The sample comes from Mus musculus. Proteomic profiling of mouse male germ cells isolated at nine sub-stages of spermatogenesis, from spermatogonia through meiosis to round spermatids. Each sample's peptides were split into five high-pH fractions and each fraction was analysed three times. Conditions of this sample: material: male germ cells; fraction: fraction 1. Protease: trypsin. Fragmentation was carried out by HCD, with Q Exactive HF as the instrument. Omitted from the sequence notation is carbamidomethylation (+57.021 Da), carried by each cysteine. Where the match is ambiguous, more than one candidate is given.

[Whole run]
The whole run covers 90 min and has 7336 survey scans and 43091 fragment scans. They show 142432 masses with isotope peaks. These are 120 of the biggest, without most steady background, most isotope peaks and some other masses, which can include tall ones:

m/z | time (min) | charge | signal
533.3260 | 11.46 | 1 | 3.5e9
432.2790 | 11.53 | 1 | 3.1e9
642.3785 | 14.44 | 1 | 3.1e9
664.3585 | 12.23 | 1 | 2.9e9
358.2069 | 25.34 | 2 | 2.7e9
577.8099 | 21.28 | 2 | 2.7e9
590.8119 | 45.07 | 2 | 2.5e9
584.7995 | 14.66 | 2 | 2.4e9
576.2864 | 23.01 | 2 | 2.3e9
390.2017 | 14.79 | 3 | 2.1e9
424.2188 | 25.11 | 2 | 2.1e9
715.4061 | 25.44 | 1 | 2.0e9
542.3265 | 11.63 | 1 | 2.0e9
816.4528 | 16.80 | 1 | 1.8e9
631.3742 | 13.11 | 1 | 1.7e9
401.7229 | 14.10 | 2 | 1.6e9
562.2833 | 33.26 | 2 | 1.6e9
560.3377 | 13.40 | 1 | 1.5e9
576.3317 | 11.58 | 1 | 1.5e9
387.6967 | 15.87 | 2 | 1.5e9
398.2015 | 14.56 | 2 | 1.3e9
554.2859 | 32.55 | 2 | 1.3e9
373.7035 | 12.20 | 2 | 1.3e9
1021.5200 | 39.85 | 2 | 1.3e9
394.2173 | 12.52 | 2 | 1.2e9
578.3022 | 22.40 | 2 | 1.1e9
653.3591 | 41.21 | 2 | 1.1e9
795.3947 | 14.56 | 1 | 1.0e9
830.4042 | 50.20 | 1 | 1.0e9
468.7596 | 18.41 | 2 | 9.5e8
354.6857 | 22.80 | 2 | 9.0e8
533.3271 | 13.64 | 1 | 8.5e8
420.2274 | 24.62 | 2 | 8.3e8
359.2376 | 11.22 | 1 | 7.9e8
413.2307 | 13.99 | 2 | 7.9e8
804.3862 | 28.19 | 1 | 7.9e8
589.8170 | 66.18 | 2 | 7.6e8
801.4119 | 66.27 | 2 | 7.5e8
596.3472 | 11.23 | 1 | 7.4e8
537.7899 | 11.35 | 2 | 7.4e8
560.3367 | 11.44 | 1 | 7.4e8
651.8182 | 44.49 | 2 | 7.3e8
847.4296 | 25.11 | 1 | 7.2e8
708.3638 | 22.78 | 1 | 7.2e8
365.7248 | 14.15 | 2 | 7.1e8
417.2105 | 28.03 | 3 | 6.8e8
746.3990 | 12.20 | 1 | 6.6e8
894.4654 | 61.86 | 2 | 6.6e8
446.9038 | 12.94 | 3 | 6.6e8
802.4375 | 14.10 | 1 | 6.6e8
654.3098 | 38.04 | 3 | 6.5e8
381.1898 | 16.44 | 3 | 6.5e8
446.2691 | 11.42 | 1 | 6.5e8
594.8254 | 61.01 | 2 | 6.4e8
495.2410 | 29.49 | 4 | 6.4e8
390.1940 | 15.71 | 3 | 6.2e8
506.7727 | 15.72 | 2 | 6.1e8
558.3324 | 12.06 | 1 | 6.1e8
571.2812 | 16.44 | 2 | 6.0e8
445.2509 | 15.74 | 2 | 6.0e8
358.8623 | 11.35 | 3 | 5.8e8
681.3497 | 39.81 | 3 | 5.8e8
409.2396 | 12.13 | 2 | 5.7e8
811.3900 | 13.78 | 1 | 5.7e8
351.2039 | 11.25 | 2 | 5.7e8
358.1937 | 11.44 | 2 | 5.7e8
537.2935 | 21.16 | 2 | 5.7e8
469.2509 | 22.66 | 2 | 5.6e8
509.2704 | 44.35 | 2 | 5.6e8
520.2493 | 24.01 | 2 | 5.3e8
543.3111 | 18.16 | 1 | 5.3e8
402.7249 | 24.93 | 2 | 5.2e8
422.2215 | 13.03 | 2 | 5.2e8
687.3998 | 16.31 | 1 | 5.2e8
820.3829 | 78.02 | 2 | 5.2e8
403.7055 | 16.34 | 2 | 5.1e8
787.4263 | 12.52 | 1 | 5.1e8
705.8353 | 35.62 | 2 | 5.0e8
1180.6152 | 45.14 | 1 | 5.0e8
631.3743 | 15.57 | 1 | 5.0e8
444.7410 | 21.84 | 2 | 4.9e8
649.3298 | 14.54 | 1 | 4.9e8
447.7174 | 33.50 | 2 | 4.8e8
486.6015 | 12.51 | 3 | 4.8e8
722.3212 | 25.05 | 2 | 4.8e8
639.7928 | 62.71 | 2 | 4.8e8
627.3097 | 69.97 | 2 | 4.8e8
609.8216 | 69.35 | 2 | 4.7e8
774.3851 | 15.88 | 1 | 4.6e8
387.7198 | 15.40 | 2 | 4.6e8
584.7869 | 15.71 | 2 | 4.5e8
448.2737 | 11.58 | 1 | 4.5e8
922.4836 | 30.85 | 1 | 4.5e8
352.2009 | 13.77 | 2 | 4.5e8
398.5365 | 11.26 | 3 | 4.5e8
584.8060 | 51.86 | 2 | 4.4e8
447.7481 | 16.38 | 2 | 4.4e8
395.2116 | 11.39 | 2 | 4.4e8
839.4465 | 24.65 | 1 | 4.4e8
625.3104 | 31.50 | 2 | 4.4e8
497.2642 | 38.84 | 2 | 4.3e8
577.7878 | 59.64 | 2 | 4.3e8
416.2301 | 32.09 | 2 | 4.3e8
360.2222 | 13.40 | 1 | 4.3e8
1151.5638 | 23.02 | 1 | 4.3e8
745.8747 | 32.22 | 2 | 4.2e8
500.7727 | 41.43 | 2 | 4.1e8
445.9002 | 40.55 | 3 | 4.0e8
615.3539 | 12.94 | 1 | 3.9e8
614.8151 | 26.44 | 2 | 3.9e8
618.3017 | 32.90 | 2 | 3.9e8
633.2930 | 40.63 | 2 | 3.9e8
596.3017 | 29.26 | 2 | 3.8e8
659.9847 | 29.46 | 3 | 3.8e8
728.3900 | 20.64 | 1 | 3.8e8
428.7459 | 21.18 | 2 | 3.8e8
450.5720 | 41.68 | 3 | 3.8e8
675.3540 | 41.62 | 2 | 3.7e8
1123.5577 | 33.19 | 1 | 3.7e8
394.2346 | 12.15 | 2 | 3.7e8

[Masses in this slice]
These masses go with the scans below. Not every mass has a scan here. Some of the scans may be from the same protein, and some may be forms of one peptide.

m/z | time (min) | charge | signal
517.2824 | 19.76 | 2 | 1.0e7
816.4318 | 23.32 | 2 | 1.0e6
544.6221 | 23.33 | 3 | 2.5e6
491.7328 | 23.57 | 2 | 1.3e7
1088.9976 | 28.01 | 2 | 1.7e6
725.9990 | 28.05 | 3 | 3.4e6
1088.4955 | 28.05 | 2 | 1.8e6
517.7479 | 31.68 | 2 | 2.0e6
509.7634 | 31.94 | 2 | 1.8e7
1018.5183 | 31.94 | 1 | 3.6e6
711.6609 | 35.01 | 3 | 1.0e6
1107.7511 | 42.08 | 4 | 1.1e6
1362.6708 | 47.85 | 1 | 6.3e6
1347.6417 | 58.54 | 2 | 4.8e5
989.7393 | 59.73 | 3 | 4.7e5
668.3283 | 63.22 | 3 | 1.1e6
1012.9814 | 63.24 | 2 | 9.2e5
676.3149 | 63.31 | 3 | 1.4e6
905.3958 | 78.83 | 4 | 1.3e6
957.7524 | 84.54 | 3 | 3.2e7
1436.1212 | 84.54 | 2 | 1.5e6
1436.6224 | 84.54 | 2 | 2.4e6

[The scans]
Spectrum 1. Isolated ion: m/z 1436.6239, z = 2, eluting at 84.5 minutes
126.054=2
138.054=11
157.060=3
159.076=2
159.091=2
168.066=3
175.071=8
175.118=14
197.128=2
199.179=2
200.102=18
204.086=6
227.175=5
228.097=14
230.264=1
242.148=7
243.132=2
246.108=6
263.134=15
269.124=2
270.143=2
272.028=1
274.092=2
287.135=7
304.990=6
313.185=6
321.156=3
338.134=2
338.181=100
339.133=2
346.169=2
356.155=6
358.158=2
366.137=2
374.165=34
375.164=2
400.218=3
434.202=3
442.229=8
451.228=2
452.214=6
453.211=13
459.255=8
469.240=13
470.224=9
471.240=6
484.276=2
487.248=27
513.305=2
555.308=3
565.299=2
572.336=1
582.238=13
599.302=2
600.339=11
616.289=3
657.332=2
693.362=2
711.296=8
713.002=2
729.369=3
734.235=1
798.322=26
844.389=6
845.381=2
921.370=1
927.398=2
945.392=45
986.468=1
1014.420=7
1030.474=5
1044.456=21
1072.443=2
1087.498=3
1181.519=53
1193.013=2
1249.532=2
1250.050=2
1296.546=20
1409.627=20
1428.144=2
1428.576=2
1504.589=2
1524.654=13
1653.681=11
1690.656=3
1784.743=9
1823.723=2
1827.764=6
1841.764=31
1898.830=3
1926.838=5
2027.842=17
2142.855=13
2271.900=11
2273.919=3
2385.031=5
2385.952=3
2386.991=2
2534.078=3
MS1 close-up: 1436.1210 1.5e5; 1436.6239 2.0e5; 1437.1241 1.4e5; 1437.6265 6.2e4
Fragment assignments: 175.118 (y1) | 338.181 (y2) | 453.211 (y3) | 711.296 (y5) | 798.322 (y6) | 945.392 (y7) | 1044.456 (y8) | 1181.519 (y9) | 1296.546 (y10) | 1409.627 (y11) | 1524.654 (y12) | 1653.681 (y13) | 1784.743 (y14) | 1841.764 (y15) | 921.370 (y15^2+) | 2027.842 (y16) | 1014.420 (y16^2+) | 2142.855 (y17) | 2271.900 (y18) | 2385.031 (y19) | 1193.013 (y19^2+) | 1249.532 (y20^2+) | 175.071 (b2) | 246.108 (b3) | 374.165 (b4) | 487.248 (b5) | 600.339 (b6) | 729.369 (b7) | 844.389 (b8) | 1030.474 (b9) | 1087.498 (b10) | 1827.764 (b16) | 1926.838 (b17) | 2534.078 (b22) | 321.156 (y2-17) | 927.398 (y7-18) | 1823.723 (y15-18) | 157.060 (b2-18) | 228.097 (b3-18) | 356.155 (b4-18) | 469.240 (b5-18) | 470.224 (b5-17) | 346.169 (a4) | 459.255 (a5) | 572.336 (a6) | 159.076 (int. SA) | 199.179 (int. LL-28) | 200.102 (int. AQ) | 227.175 (int. LL) | 242.148 (int. QL) | 243.132 (int. LE) | 269.124 (int. SAQ-18) | 287.135 (int. SAQ) | 313.185 (int. AQL) | 358.158 (int. LED) | 400.218 (int. SAQL) | 471.240 (int. LLED) | 484.276 (int. QLLE) | 159.091 (immonium W)
Peptide matches:
- SSAQLLEDWGMEDIDHVFSEEDYR picked at isotope +1 0.99
Protein: Chromodomain-helicase-DNA-binding protein 4 (Chd4, Q6PDQ2)

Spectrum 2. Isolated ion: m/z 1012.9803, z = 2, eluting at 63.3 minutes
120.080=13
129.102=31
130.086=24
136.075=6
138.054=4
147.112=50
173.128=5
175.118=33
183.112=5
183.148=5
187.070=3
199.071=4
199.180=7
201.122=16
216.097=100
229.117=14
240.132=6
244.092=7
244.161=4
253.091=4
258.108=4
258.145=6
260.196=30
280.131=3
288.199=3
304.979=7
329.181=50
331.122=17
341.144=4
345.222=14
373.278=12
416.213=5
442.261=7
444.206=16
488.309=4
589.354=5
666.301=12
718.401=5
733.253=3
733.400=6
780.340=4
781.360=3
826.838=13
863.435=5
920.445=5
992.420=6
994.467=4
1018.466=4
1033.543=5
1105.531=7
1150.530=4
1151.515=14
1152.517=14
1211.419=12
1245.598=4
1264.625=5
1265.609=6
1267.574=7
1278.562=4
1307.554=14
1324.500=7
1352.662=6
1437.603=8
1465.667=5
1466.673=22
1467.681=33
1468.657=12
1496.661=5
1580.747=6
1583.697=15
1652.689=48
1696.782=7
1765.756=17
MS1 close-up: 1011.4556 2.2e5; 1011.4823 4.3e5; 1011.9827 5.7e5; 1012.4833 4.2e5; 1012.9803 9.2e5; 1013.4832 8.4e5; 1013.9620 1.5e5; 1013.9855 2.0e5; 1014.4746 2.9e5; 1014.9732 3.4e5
Fragment assignments: 147.112 (y1) | 260.196 (y2) | 373.278 (y3) | 488.309 (y4) | 589.354 (y5) | 718.401 (y6) | 920.445 (y8) | 1033.543 (y9) | 1245.598 (y11) | 1496.661 (y13) | 1583.697 (y14) | 1696.782 (y15) | 216.097 (b2) | 329.181 (b3) | 442.261 (b4) | 666.301 (b6) | 780.340 (b7) | 992.420 (b9) | 1105.531 (b10) | 1307.554 (b12) | 1652.689 (b15) | 1765.756 (b16) | 129.102 (y1-18) | 130.086 (y1-17) | 199.071 (b2-17) | 173.128 (int. LS-28) | 183.112 (int. LS-18) | 201.122 (int. LS) | 229.117 (int. DI)
Peptide matches:
- SQILSDNPDISDETDIIK plus a sodium ion in place of a proton (+21.982 Da), site not determined 0.90
Protein: WD repeat and HMG-box DNA-binding protein 1 (Wdhd1, P59328)

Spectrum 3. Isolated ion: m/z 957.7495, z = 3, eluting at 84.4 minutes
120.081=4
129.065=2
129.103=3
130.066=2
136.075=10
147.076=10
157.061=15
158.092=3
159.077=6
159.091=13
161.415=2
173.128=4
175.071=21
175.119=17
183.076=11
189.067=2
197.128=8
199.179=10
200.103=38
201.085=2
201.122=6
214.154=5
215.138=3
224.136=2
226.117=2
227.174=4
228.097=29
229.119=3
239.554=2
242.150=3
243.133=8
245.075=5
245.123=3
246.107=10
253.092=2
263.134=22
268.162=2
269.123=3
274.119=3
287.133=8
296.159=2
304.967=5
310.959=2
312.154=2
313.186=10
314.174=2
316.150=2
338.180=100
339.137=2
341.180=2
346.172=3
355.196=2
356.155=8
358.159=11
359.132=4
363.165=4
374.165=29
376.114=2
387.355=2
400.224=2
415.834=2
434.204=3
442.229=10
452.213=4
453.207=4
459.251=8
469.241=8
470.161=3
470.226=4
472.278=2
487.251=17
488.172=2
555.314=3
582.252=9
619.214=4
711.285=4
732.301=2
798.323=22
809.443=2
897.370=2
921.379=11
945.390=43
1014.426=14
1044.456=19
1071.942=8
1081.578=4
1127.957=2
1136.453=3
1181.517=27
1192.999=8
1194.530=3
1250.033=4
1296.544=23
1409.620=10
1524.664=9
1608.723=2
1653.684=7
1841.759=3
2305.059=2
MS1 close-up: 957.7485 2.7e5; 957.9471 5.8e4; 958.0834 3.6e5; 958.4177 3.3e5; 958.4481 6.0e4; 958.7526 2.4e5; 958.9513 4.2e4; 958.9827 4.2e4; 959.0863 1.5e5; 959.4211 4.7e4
Fragment assignments: 175.119 (y1) | 338.180 (y2) | 453.207 (y3) | 582.252 (y4) | 711.285 (y5) | 356.155 (y5^2+) | 798.323 (y6) | 945.390 (y7) | 1044.456 (y8) | 1181.517 (y9) | 1296.544 (y10) | 1409.620 (y11) | 1524.664 (y12) | 1653.684 (y13) | 1841.759 (y15) | 921.379 (y15^2+) | 1014.426 (y16^2+) | 1071.942 (y17^2+) | 1136.453 (y18^2+) | 1192.999 (y19^2+) | 175.071 (b2) | 246.107 (b3) | 374.165 (b4) | 487.251 (b5) | 158.092 (y1-17) | 1127.957 (y18-17^2+) | 157.061 (b2-18) | 228.097 (b3-18) | 469.241 (b5-18) | 470.226 (b5-17) | 147.076 (a2) | 346.172 (a4) | 459.251 (a5) | 159.077 (int. SA) | 189.067 (int. GM) | 199.179 (int. LL-28) | 200.103 (int. AQ) | 201.122 (int. DI-28) | 214.154 (int. QL-28) | 215.138 (int. LE-28) | 227.174 (int. LL) | 229.119 (int. DI) | 242.150 (int. QL) | 243.133 (int. LE) | 245.075 (int. ED) | 253.092 (int. DH) | 269.123 (int. SAQ-18) | 287.133 (int. SAQ) | 313.186 (int. AQL) | 358.159 (int. LED) | 359.132 (int. DWG) | 376.114 (int. MED) | 120.081 (immonium F) | 136.075 (immonium Y) | 159.091 (immonium W)
Peptide matches:
- SSAQLLEDWGMEDIDHVFSEEDYR 0.99
Protein: Chromodomain-helicase-DNA-binding protein 4 (Chd4, Q6PDQ2)

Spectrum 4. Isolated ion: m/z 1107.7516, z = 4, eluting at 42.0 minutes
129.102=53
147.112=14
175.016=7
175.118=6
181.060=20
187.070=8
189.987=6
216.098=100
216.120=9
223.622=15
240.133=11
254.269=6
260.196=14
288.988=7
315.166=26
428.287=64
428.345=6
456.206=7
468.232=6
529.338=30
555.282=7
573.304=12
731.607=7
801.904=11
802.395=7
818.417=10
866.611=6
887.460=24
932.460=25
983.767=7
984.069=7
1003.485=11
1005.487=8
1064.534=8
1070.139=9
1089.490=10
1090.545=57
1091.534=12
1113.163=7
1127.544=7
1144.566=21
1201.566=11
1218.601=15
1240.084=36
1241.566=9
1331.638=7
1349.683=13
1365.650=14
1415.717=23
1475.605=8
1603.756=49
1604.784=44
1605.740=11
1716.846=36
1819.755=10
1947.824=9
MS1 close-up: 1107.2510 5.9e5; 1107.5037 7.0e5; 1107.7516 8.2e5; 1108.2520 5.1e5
Fragment assignments: 147.112 (y1) | 260.196 (y2) | 428.287 (y4) | 529.338 (y5) | 818.417 (y8) | 932.460 (y9) | 1090.545 (y11) | 1218.601 (y12) | 1365.650 (y13) | 1240.084 (y23^2+) | 216.098 (b2) | 315.166 (b3) | 1819.755 (b16) | 1947.824 (b17) | 1070.139 (b28^3+) | 129.102 (y1-18) | 1201.566 (y12-17) | 187.070 (int. DA)
Peptide matches:
- SQVEDAEDREDTVSEEKPESHNHGQNLFQSANSSDTPALK picked at isotope +2 0.90
Protein: WD repeat and HMG-box DNA-binding protein 1 (Wdhd1, P59328)

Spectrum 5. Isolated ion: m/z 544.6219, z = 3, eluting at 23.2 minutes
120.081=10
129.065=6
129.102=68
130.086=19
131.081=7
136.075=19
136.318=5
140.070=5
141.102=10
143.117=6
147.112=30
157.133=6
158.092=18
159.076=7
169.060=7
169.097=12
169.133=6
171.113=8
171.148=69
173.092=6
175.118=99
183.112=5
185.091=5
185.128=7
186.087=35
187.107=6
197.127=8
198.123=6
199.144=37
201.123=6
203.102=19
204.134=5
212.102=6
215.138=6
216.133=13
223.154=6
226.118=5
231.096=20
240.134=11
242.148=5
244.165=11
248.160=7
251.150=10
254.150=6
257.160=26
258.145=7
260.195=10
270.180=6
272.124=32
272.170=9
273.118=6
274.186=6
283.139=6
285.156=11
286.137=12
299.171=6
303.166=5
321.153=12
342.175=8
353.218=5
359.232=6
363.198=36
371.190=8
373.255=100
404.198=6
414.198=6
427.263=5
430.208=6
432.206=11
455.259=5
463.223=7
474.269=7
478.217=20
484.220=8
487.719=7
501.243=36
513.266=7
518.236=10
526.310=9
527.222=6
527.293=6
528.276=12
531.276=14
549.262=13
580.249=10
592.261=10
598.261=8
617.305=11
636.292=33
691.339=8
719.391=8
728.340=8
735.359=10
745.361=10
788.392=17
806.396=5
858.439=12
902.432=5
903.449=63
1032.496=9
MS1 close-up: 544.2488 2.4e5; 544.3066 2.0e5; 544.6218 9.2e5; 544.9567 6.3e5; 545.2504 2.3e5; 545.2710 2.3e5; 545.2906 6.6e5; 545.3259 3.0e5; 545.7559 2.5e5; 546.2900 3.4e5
Fragment assignments: 175.118 (y1) | 363.198 (y3) | 549.262 (y5) | 636.292 (y6) | 735.359 (y7) | 806.396 (y8) | 903.449 (y9) | 1032.496 (y10) | 199.144 (b2) | 158.092 (y1-17) | 788.392 (y8-18) | 171.148 (a2) | 240.134 (int. AVS-18) | 258.145 (int. AVS) | 285.156 (int. SSK-18) | 303.166 (int. SSK) | 432.206 (int. SSKE)
Peptide matches:
- VVVSSKEPAVSAN[Deamidated]STR 0.99
Protein: WD repeat and HMG-box DNA-binding protein 1 (Wdhd1, P59328)

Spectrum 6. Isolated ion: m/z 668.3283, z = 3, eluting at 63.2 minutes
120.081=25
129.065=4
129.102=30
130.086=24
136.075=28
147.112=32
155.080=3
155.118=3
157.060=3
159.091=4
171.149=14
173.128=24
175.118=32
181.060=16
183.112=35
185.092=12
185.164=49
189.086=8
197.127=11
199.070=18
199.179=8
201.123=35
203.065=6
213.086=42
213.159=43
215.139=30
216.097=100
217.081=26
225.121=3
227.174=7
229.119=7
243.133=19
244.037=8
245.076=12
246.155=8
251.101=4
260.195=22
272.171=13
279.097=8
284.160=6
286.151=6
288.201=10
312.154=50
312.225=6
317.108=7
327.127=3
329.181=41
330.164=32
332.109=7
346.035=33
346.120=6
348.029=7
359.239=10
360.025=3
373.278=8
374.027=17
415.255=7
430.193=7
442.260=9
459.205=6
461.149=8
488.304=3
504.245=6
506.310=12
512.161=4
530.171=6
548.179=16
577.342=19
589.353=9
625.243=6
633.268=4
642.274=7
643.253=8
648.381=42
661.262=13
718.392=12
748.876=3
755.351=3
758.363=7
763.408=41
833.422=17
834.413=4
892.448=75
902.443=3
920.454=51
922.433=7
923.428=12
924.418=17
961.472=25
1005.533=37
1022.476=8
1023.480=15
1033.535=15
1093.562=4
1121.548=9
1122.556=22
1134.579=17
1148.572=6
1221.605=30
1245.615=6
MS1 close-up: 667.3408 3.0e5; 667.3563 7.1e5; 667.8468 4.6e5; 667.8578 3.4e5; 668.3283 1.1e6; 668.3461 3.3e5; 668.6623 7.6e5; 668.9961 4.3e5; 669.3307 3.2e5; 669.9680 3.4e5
Against scan 2, the neutral mass is about 21.98 Da lighter. Shared peaks include that scan's y2, y3, y4, y5, y6, y8, y9 and y11. Shifted by that mass: scan 2's b7 to 758.363.
Fragment assignments: 147.112 (y1) | 260.195 (y2) | 373.278 (y3) | 488.304 (y4) | 589.353 (y5) | 718.392 (y6) | 833.422 (y7) | 920.454 (y8) | 1033.535 (y9) | 1148.572 (y10) | 1245.615 (y11) | 216.097 (b2) | 329.181 (b3) | 442.260 (b4) | 758.363 (b7) | 129.102 (y1-18) | 130.086 (y1-17) | 902.443 (y8-18) | 199.070 (b2-17) | 312.154 (b3-17) | 317.108 (int. SDN) | 327.127 (int. DNP) | 330.164 (int. TDI) | 332.109 (int. SDE) | 346.120 (int. DET) | 430.193 (int. LSDN) | 459.205 (int. ETDI) | 461.149 (int. DETD)
Peptide matches:
- SQILSDNPDISDETDIIK 0.99
Protein: WD repeat and HMG-box DNA-binding protein 1 (Wdhd1, P59328)

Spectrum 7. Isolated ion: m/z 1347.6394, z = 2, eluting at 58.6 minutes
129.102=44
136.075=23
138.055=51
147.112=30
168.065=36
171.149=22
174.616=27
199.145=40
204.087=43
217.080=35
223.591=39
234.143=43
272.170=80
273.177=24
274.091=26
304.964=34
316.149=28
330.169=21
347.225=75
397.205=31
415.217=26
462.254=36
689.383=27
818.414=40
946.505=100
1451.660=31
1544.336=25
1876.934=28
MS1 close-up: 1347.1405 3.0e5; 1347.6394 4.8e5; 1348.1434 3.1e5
Fragment assignments: 147.112 (y1) | 234.143 (y2) | 347.225 (y3) | 462.254 (y4) | 689.383 (y6) | 818.414 (y7) | 946.505 (y8) | 1876.934 (y16) | 199.145 (b2) | 415.217 (b4) | 129.102 (y1-18) | 397.205 (b4-18) | 171.149 (a2) | 217.080 (int. SE) | 316.149 (int. VSE)
Peptide matches:
- VVSEICETENQEETVKENLDLSK picked at isotope +1 0.90
Protein: WD repeat and HMG-box DNA-binding protein 1 (Wdhd1, P59328)

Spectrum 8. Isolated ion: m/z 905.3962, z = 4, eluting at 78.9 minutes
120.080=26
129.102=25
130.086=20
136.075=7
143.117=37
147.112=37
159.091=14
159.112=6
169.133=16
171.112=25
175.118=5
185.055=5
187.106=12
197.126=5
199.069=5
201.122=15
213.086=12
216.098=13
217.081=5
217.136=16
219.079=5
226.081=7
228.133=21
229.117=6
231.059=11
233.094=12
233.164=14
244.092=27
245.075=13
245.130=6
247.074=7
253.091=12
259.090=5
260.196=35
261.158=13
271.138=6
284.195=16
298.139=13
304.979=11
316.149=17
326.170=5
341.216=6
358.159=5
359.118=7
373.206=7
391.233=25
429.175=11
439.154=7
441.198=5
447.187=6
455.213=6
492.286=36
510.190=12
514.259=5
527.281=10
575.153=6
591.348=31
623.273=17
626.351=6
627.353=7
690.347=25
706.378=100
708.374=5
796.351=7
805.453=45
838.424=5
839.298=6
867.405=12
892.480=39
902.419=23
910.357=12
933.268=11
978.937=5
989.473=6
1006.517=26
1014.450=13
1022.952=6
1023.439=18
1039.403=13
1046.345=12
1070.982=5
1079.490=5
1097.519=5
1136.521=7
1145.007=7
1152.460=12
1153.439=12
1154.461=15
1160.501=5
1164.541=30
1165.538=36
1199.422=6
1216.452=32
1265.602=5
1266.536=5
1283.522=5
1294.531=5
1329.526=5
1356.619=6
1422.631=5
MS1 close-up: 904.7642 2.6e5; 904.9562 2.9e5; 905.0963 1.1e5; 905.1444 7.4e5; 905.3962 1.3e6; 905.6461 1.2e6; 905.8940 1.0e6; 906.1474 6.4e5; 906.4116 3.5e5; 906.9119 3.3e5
Fragment assignments: 147.112 (y1) | 260.196 (y2) | 391.233 (y3) | 492.286 (y4) | 591.348 (y5) | 706.378 (y6) | 805.453 (y7) | 892.480 (y8) | 1006.517 (y9) | 1422.631 (y13) | 1022.952 (y19^2+) | 1079.490 (y20^2+) | 1145.007 (y21^2+) | 171.112 (b2) | 284.195 (b3) | 527.281 (b5) | 1216.452 (b11) | 1329.526 (b12) | 129.102 (y1-18) | 130.086 (y1-17) | 989.473 (y9-17) | 978.937 (y18-17^2+) | 1014.450 (y19-17^2+) | 1070.982 (y20-17^2+) | 1136.521 (y21-17^2+) | 1199.422 (b11-17) | 143.117 (a2) | 159.112 (int. SV-28) | 187.106 (int. SV) | 201.122 (int. VT) | 216.098 (int. NE-28) | 217.081 (int. ED-28) | 217.136 (int. IM-28) | 226.081 (int. NE-18) | 228.133 (int. IN) | 229.117 (int. DI) | 231.059 (int. DD) | 233.094 (int. TM) | 244.092 (int. NE) | 245.075 (int. ED) | 245.130 (int. IM) | 253.091 (int. DH) | 298.139 (int. DVT-18) | 316.149 (int. DVT) | 341.216 (int. IIN) | 359.118 (int. NED) | 439.154 (int. ADHD) | 447.187 (int. DVTM)
Peptide matches:
- GIINEDDDNDDIMLAADHDLGDDENSVDVTMLK picked at isotope +1 0.99
Protein: WD repeat and HMG-box DNA-binding protein 1 (Wdhd1, P59328)

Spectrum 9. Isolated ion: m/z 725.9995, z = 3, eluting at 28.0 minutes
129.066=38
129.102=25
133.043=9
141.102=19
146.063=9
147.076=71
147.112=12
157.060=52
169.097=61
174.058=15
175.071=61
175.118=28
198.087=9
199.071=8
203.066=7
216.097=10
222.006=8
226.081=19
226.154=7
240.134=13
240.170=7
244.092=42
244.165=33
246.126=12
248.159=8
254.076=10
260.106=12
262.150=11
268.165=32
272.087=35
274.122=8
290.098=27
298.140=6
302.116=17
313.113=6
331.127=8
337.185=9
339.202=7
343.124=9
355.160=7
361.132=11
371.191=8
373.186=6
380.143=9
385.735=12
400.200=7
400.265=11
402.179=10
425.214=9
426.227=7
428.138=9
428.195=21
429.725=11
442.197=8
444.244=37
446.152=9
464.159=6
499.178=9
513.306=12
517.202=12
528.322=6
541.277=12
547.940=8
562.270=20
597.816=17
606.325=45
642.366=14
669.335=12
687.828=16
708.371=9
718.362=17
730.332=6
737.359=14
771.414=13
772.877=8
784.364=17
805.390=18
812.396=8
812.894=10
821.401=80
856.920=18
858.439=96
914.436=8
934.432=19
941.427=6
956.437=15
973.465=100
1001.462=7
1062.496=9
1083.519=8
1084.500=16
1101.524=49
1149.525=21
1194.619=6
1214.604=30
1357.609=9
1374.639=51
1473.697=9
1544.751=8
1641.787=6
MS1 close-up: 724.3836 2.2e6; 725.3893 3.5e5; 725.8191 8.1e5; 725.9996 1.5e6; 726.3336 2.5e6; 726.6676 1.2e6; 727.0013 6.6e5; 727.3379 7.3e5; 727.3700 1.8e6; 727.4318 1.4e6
Fragment assignments: 147.112 (y1) | 244.165 (y2) | 400.265 (y3) | 528.322 (y4) | 642.366 (y5) | 771.414 (y6) | 858.439 (y7) | 429.725 (y7^2+) | 973.465 (y8) | 1101.524 (y9) | 1214.604 (y10) | 1374.639 (y11) | 687.828 (y11^2+) | 1473.697 (y12) | 737.359 (y12^2+) | 1544.751 (y13) | 772.877 (y13^2+) | 1641.787 (y14) | 821.401 (y14^2+) | 856.920 (y15^2+) | 914.436 (y16^2+) | 1001.462 (y18^2+) | 175.071 (b2) | 464.159 (b5) | 129.102 (y1-18) | 226.154 (y2-18) | 956.437 (y8-17) | 1083.519 (y9-18) | 1084.500 (y9-17) | 1357.609 (y11-17) | 812.396 (y14-18^2+) | 812.894 (y14-17^2+) | 157.060 (b2-18) | 244.092 (b3-18) | 331.127 (b4-18) | 446.152 (b5-18) | 147.076 (a2) | 141.102 (int. AP-28) | 169.097 (int. AP) | 203.066 (int. SD) | 240.134 (int. APA) | 246.126 (int. CL-28) | 260.106 (int. VC) | 268.165 (int. PAV) | 272.087 (int. SSD-18) | 274.122 (int. CL) | 290.098 (int. SSD) | 339.202 (int. APAV) | 355.160 (int. DAPA) | 361.132 (int. SSDA) | 373.186 (int. VCL) | 402.179 (int. CLQ) | 428.195 (int. PAVC) | 517.202 (int. CLQN[Deamidated]) | 541.277 (int. PAVCL) | 669.335 (int. PAVCLQ) | 133.043 (immonium C(cam))
Peptide matches:
- SSSSDAPAVCLQN[Deamidated]SENQRPK 0.99
Protein: WD repeat and HMG-box DNA-binding protein 1 (Wdhd1, P59328)

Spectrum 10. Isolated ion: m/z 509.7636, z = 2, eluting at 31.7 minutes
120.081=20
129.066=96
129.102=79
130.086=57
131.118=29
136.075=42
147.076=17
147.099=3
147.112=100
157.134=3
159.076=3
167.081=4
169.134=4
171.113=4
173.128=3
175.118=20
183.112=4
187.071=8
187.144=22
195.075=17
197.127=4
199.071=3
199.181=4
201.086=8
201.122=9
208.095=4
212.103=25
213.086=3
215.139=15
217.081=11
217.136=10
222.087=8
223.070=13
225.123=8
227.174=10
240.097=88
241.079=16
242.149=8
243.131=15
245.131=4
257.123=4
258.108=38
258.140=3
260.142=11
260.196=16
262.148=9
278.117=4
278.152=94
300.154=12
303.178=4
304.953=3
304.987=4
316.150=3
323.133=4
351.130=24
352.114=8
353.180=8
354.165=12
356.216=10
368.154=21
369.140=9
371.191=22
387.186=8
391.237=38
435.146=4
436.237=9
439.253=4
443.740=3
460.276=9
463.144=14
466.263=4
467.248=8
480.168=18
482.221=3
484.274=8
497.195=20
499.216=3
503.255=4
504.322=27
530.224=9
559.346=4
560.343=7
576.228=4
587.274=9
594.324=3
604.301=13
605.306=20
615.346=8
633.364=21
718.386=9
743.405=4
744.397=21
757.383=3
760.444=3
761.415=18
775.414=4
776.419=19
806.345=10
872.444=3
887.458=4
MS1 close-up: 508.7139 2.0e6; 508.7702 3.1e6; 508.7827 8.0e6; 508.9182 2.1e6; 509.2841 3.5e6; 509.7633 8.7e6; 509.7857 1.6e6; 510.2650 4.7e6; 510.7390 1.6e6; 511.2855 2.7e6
Fragment assignments: 147.112 (y1) | 278.152 (y2) | 391.237 (y3) | 504.322 (y4) | 633.364 (y5) | 761.415 (y6) | 258.108 (b2) | 129.102 (y1-18) | 130.086 (y1-17) | 260.142 (y2-18) | 615.346 (y5-18) | 743.405 (y6-18) | 744.397 (y6-17) | 436.237 (y7-18^2+) | 240.097 (b2-18) | 241.079 (b2-17) | 368.154 (b3-18) | 369.140 (b3-17) | 497.195 (b4-18) | 353.180 (int. QEL-18) | 356.216 (int. ELL) | 371.191 (int. QEL) | 484.274 (int. QELL)
Peptide matches:
- EQQELLMK 0.99
Protein: WD repeat and HMG-box DNA-binding protein 1 (Wdhd1, P59328)

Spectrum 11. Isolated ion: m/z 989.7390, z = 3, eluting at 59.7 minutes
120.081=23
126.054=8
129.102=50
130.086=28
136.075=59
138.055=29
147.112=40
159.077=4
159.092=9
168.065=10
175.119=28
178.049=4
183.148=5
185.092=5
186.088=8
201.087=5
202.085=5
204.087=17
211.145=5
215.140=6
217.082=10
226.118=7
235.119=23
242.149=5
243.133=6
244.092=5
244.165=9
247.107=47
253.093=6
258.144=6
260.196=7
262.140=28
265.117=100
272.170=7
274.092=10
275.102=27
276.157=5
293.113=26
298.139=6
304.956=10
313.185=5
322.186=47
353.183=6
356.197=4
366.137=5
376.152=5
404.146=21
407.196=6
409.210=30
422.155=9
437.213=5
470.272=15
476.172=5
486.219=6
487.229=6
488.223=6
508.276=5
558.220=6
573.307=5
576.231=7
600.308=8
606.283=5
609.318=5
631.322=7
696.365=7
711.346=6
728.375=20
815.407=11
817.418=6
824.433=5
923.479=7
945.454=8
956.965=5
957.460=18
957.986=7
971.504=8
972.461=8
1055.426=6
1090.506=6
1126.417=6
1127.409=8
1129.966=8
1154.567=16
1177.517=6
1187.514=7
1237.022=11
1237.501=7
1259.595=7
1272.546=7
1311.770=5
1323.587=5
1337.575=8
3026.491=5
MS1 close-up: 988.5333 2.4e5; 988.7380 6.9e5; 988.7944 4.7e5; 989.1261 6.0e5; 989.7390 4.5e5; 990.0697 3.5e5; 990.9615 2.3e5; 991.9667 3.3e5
Fragment assignments: no assignments
Peptide matches: unassigned

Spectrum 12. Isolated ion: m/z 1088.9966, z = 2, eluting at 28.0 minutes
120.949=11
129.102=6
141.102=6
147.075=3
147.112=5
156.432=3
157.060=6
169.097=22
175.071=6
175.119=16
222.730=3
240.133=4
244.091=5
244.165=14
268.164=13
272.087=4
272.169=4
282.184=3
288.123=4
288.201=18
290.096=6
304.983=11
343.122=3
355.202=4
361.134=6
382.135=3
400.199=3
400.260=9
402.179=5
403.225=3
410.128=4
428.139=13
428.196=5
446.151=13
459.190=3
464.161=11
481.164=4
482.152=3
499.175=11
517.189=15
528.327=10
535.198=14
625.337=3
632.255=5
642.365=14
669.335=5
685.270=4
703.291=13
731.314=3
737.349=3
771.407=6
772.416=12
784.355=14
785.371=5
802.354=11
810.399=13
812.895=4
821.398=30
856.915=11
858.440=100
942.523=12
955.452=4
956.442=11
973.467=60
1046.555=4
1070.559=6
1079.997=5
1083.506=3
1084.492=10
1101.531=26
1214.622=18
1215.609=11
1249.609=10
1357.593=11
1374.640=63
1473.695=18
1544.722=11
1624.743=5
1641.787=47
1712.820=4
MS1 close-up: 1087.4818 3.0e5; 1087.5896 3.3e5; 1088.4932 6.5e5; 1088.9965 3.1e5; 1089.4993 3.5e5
Fragment assignments: 147.112 (y1) | 244.165 (y2) | 400.260 (y3) | 528.327 (y4) | 642.365 (y5) | 771.407 (y6) | 858.440 (y7) | 973.467 (y8) | 1101.531 (y9) | 1214.622 (y10) | 1374.640 (y11) | 1473.695 (y12) | 737.349 (y12^2+) | 1544.722 (y13) | 1641.787 (y14) | 821.398 (y14^2+) | 1712.820 (y15) | 856.915 (y15^2+) | 175.071 (b2) | 464.161 (b5) | 535.198 (b6) | 632.255 (b7) | 703.291 (b8) | 802.354 (b9) | 129.102 (y1-18) | 625.337 (y5-17) | 955.452 (y8-18) | 956.442 (y8-17) | 1083.506 (y9-18) | 1084.492 (y9-17) | 1357.593 (y11-17) | 1624.743 (y14-17) | 812.895 (y14-17^2+) | 157.060 (b2-18) | 244.091 (b3-18) | 446.151 (b5-18) | 517.189 (b6-18) | 685.270 (b8-18) | 784.355 (b9-18) | 147.075 (a2) | 1079.997 (precursor-17^2+) | 141.102 (int. AP-28) | 169.097 (int. AP) | 240.133 (int. APA) | 268.164 (int. PAV) | 272.087 (int. SSD-18) | 290.096 (int. SSD) | 361.134 (int. SSDA) | 402.179 (int. CLQ) | 428.196 (int. PAVC) | 669.335 (int. PAVCLQ) | 772.416 (y6 13C)
Peptide matches:
- SSSSDAPAVCLQN[Deamidated]SENQRPK picked at isotope +1 0.90
Protein: WD repeat and HMG-box DNA-binding protein 1 (Wdhd1, P59328)

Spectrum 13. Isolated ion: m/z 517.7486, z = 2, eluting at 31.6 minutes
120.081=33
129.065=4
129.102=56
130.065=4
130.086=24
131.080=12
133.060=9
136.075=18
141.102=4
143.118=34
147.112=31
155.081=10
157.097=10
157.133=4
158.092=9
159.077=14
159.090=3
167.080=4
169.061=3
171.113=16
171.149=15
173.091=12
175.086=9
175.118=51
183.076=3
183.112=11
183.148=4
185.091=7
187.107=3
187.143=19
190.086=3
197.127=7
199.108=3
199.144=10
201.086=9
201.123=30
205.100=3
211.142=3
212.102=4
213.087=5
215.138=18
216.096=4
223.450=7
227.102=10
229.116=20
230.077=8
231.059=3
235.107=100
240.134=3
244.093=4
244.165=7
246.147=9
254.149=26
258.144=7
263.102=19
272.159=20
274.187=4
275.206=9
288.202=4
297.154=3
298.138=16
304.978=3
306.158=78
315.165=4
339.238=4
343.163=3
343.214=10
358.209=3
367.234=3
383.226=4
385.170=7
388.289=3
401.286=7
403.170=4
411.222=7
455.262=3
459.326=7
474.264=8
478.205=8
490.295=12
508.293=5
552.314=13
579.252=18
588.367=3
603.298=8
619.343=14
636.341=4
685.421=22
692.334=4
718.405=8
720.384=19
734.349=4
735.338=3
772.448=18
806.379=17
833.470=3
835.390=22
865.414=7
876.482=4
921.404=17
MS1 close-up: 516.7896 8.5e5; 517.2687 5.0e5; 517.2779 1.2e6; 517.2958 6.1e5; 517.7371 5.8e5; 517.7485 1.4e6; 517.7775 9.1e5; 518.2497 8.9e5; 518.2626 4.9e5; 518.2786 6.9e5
Fragment assignments: 175.118 (y1) | 306.158 (y2) | 478.205 (y4) | 579.252 (y5) | 692.334 (y6) | 806.379 (y8) | 921.404 (y9) | 229.116 (b2) | 343.163 (b4) | 158.092 (y1-17) | 201.123 (a2) | 258.144 (a3) | 315.165 (a4) | 230.077 (int. DGG) | 254.149 (int. GIT-18) | 272.159 (int. GIT)
Peptide matches:
- IDGGITGN[Deamidated]MR 0.99
Protein: Chromodomain-helicase-DNA-binding protein 4 (Chd4, Q6PDQ2)

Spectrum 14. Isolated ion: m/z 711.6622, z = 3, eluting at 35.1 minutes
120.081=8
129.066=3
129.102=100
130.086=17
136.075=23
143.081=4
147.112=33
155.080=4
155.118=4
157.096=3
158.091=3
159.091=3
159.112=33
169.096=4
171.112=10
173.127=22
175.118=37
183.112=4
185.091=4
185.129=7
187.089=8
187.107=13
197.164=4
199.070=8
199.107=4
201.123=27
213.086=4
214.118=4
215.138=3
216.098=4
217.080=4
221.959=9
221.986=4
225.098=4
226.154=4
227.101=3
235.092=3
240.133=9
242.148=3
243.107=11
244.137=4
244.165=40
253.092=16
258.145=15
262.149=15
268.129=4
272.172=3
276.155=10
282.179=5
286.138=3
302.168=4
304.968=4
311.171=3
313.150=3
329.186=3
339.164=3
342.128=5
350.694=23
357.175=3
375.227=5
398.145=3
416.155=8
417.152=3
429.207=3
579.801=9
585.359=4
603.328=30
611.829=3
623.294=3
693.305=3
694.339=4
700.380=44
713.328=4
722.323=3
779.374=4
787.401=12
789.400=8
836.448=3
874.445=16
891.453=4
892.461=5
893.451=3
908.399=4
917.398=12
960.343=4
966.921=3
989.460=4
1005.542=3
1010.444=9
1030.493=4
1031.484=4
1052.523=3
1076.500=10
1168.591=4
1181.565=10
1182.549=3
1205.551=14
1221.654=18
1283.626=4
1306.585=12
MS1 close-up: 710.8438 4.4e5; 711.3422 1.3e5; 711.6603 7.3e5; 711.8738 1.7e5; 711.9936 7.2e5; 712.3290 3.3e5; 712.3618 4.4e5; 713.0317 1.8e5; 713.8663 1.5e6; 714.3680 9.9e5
Fragment assignments: 175.118 (y1) | 603.328 (y5) | 302.168 (y5^2+) | 700.380 (y6) | 350.694 (y6^2+) | 787.401 (y7) | 874.445 (y8) | 989.460 (y9) | 1076.500 (y10) | 1205.551 (y11) | 1306.585 (y12) | 722.323 (y13^2+) | 917.398 (y17^2+) | 966.921 (y18^2+) | 1010.444 (y19^2+) | 201.123 (b2) | 158.091 (y1-17) | 429.207 (y8-17^2+) | 713.328 (y13-18^2+) | 908.399 (y17-18^2+) | 183.112 (b2-18) | 282.179 (b3-18) | 173.127 (a2)
Peptide matches:
- LSVSESSHTESDSSPPMTVR 0.99
Protein: Microtubule-associated serine/threonine-protein kinase 2 (Mast2, Q60592)

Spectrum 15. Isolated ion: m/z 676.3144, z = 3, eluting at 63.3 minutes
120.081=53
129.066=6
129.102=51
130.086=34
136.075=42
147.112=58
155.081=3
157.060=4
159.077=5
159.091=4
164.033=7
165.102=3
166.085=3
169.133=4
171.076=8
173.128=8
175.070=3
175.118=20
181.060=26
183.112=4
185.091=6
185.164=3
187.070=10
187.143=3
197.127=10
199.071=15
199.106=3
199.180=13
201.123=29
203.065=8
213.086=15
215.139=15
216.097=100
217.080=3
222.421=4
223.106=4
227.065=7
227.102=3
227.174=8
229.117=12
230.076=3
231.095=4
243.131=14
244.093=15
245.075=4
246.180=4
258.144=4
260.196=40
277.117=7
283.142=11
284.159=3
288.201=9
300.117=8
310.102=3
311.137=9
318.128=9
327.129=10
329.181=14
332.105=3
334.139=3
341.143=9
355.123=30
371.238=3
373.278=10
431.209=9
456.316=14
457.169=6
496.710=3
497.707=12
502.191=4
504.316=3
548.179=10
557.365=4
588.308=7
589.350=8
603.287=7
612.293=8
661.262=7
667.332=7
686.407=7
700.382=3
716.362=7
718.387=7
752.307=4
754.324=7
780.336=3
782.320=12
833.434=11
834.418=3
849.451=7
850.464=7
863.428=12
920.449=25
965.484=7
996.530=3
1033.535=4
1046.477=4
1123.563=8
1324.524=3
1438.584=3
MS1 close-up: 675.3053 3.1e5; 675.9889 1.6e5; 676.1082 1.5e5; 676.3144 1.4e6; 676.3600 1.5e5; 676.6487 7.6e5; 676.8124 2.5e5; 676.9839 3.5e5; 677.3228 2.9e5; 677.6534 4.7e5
Relative to scan 6, the neutral mass is about 23.96 Da heavier. Recurring here: scan 6's b3, y1, y2, y3, y5, y6, y8 and y9. Moved by the same mass: that scan's b7 to 782.320.
Fragment assignments: 147.112 (y1) | 260.196 (y2) | 373.278 (y3) | 187.143 (y3^2+) | 589.350 (y5) | 718.387 (y6) | 920.449 (y8) | 1033.535 (y9) | 216.097 (b2) | 329.181 (b3) | 782.320 (b7) | 1438.584 (b13) | 129.102 (y1-18) | 130.086 (y1-17) | 700.382 (y6-18) | 199.071 (b2-17) | 754.324 (a7) | 327.129 (int. NPD) | 332.105 (int. SDE)
Peptide matches:
- SQILSDNPDISDETDIIK + an aluminium ion in place of three protons (+23.958 Da) (site open) 0.90
Protein: WD repeat and HMG-box DNA-binding protein 1 (Wdhd1, P59328)

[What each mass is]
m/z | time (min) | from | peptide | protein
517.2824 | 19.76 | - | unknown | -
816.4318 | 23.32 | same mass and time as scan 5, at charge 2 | VVVSSKEPAVSAN[Deamidated]STR | Wdhd1
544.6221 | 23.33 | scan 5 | VVVSSKEPAVSAN[Deamidated]STR | Wdhd1
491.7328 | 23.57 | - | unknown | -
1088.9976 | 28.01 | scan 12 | SSSSDAPAVCLQN[Deamidated]SENQRPK picked at isotope +1 | Wdhd1
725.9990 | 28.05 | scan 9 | SSSSDAPAVCLQN[Deamidated]SENQRPK | Wdhd1
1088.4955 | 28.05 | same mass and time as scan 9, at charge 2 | SSSSDAPAVCLQN[Deamidated]SENQRPK | Wdhd1
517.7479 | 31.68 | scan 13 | IDGGITGN[Deamidated]MR | Chd4
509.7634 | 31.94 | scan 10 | EQQELLMK | Wdhd1
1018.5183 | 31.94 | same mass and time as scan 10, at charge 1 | EQQELLMK | Wdhd1
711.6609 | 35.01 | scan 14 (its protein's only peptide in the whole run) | LSVSESSHTESDSSPPMTVR | Mast2 (rests on one peptide)
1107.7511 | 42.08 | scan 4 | SQVEDAEDREDTVSEEKPESHNHGQNLFQSANSSDTPALK picked at isotope +2 | Wdhd1
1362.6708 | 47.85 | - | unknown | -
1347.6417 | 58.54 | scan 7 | VVSEICETENQEETVKENLDLSK picked at isotope +1 | Wdhd1
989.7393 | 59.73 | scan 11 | unknown | -
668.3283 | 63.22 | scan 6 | SQILSDNPDISDETDIIK | Wdhd1
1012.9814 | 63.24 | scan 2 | SQILSDNPDISDETDIIK with a sodium ion in place of a proton (+21.982 Da) (unlocalised) | Wdhd1
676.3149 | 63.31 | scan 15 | SQILSDNPDISDETDIIK, carrying an aluminium ion in place of three protons (+23.958 Da) at an undetermined site | Wdhd1
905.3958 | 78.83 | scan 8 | GIINEDDDNDDIMLAADHDLGDDENSVDVTMLK picked at isotope +1 | Wdhd1
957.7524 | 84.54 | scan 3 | SSAQLLEDWGMEDIDHVFSEEDYR | Chd4
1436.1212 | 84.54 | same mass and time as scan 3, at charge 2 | SSAQLLEDWGMEDIDHVFSEEDYR | Chd4
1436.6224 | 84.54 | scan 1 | SSAQLLEDWGMEDIDHVFSEEDYR picked at isotope +1 | Chd4

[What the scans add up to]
- Scans 1, 3 and 13: 2 peptides of Chromodomain-helicase-DNA-binding protein 4 (Chd4, Q6PDQ2). These scans cover residues 143-166 and 1089-1098 of its 1915 residues.
- Scans 2, 4, 5, 6, 7, 8, 9, 10, 12 and 15: 7 peptides of WD repeat and HMG-box DNA-binding protein 1 (Wdhd1, P59328). These scans cover residues 352-384, 753-760, 851-890, 907-922, 989-1008, 1020-1037 and 1075-1097 of its 1117 residues.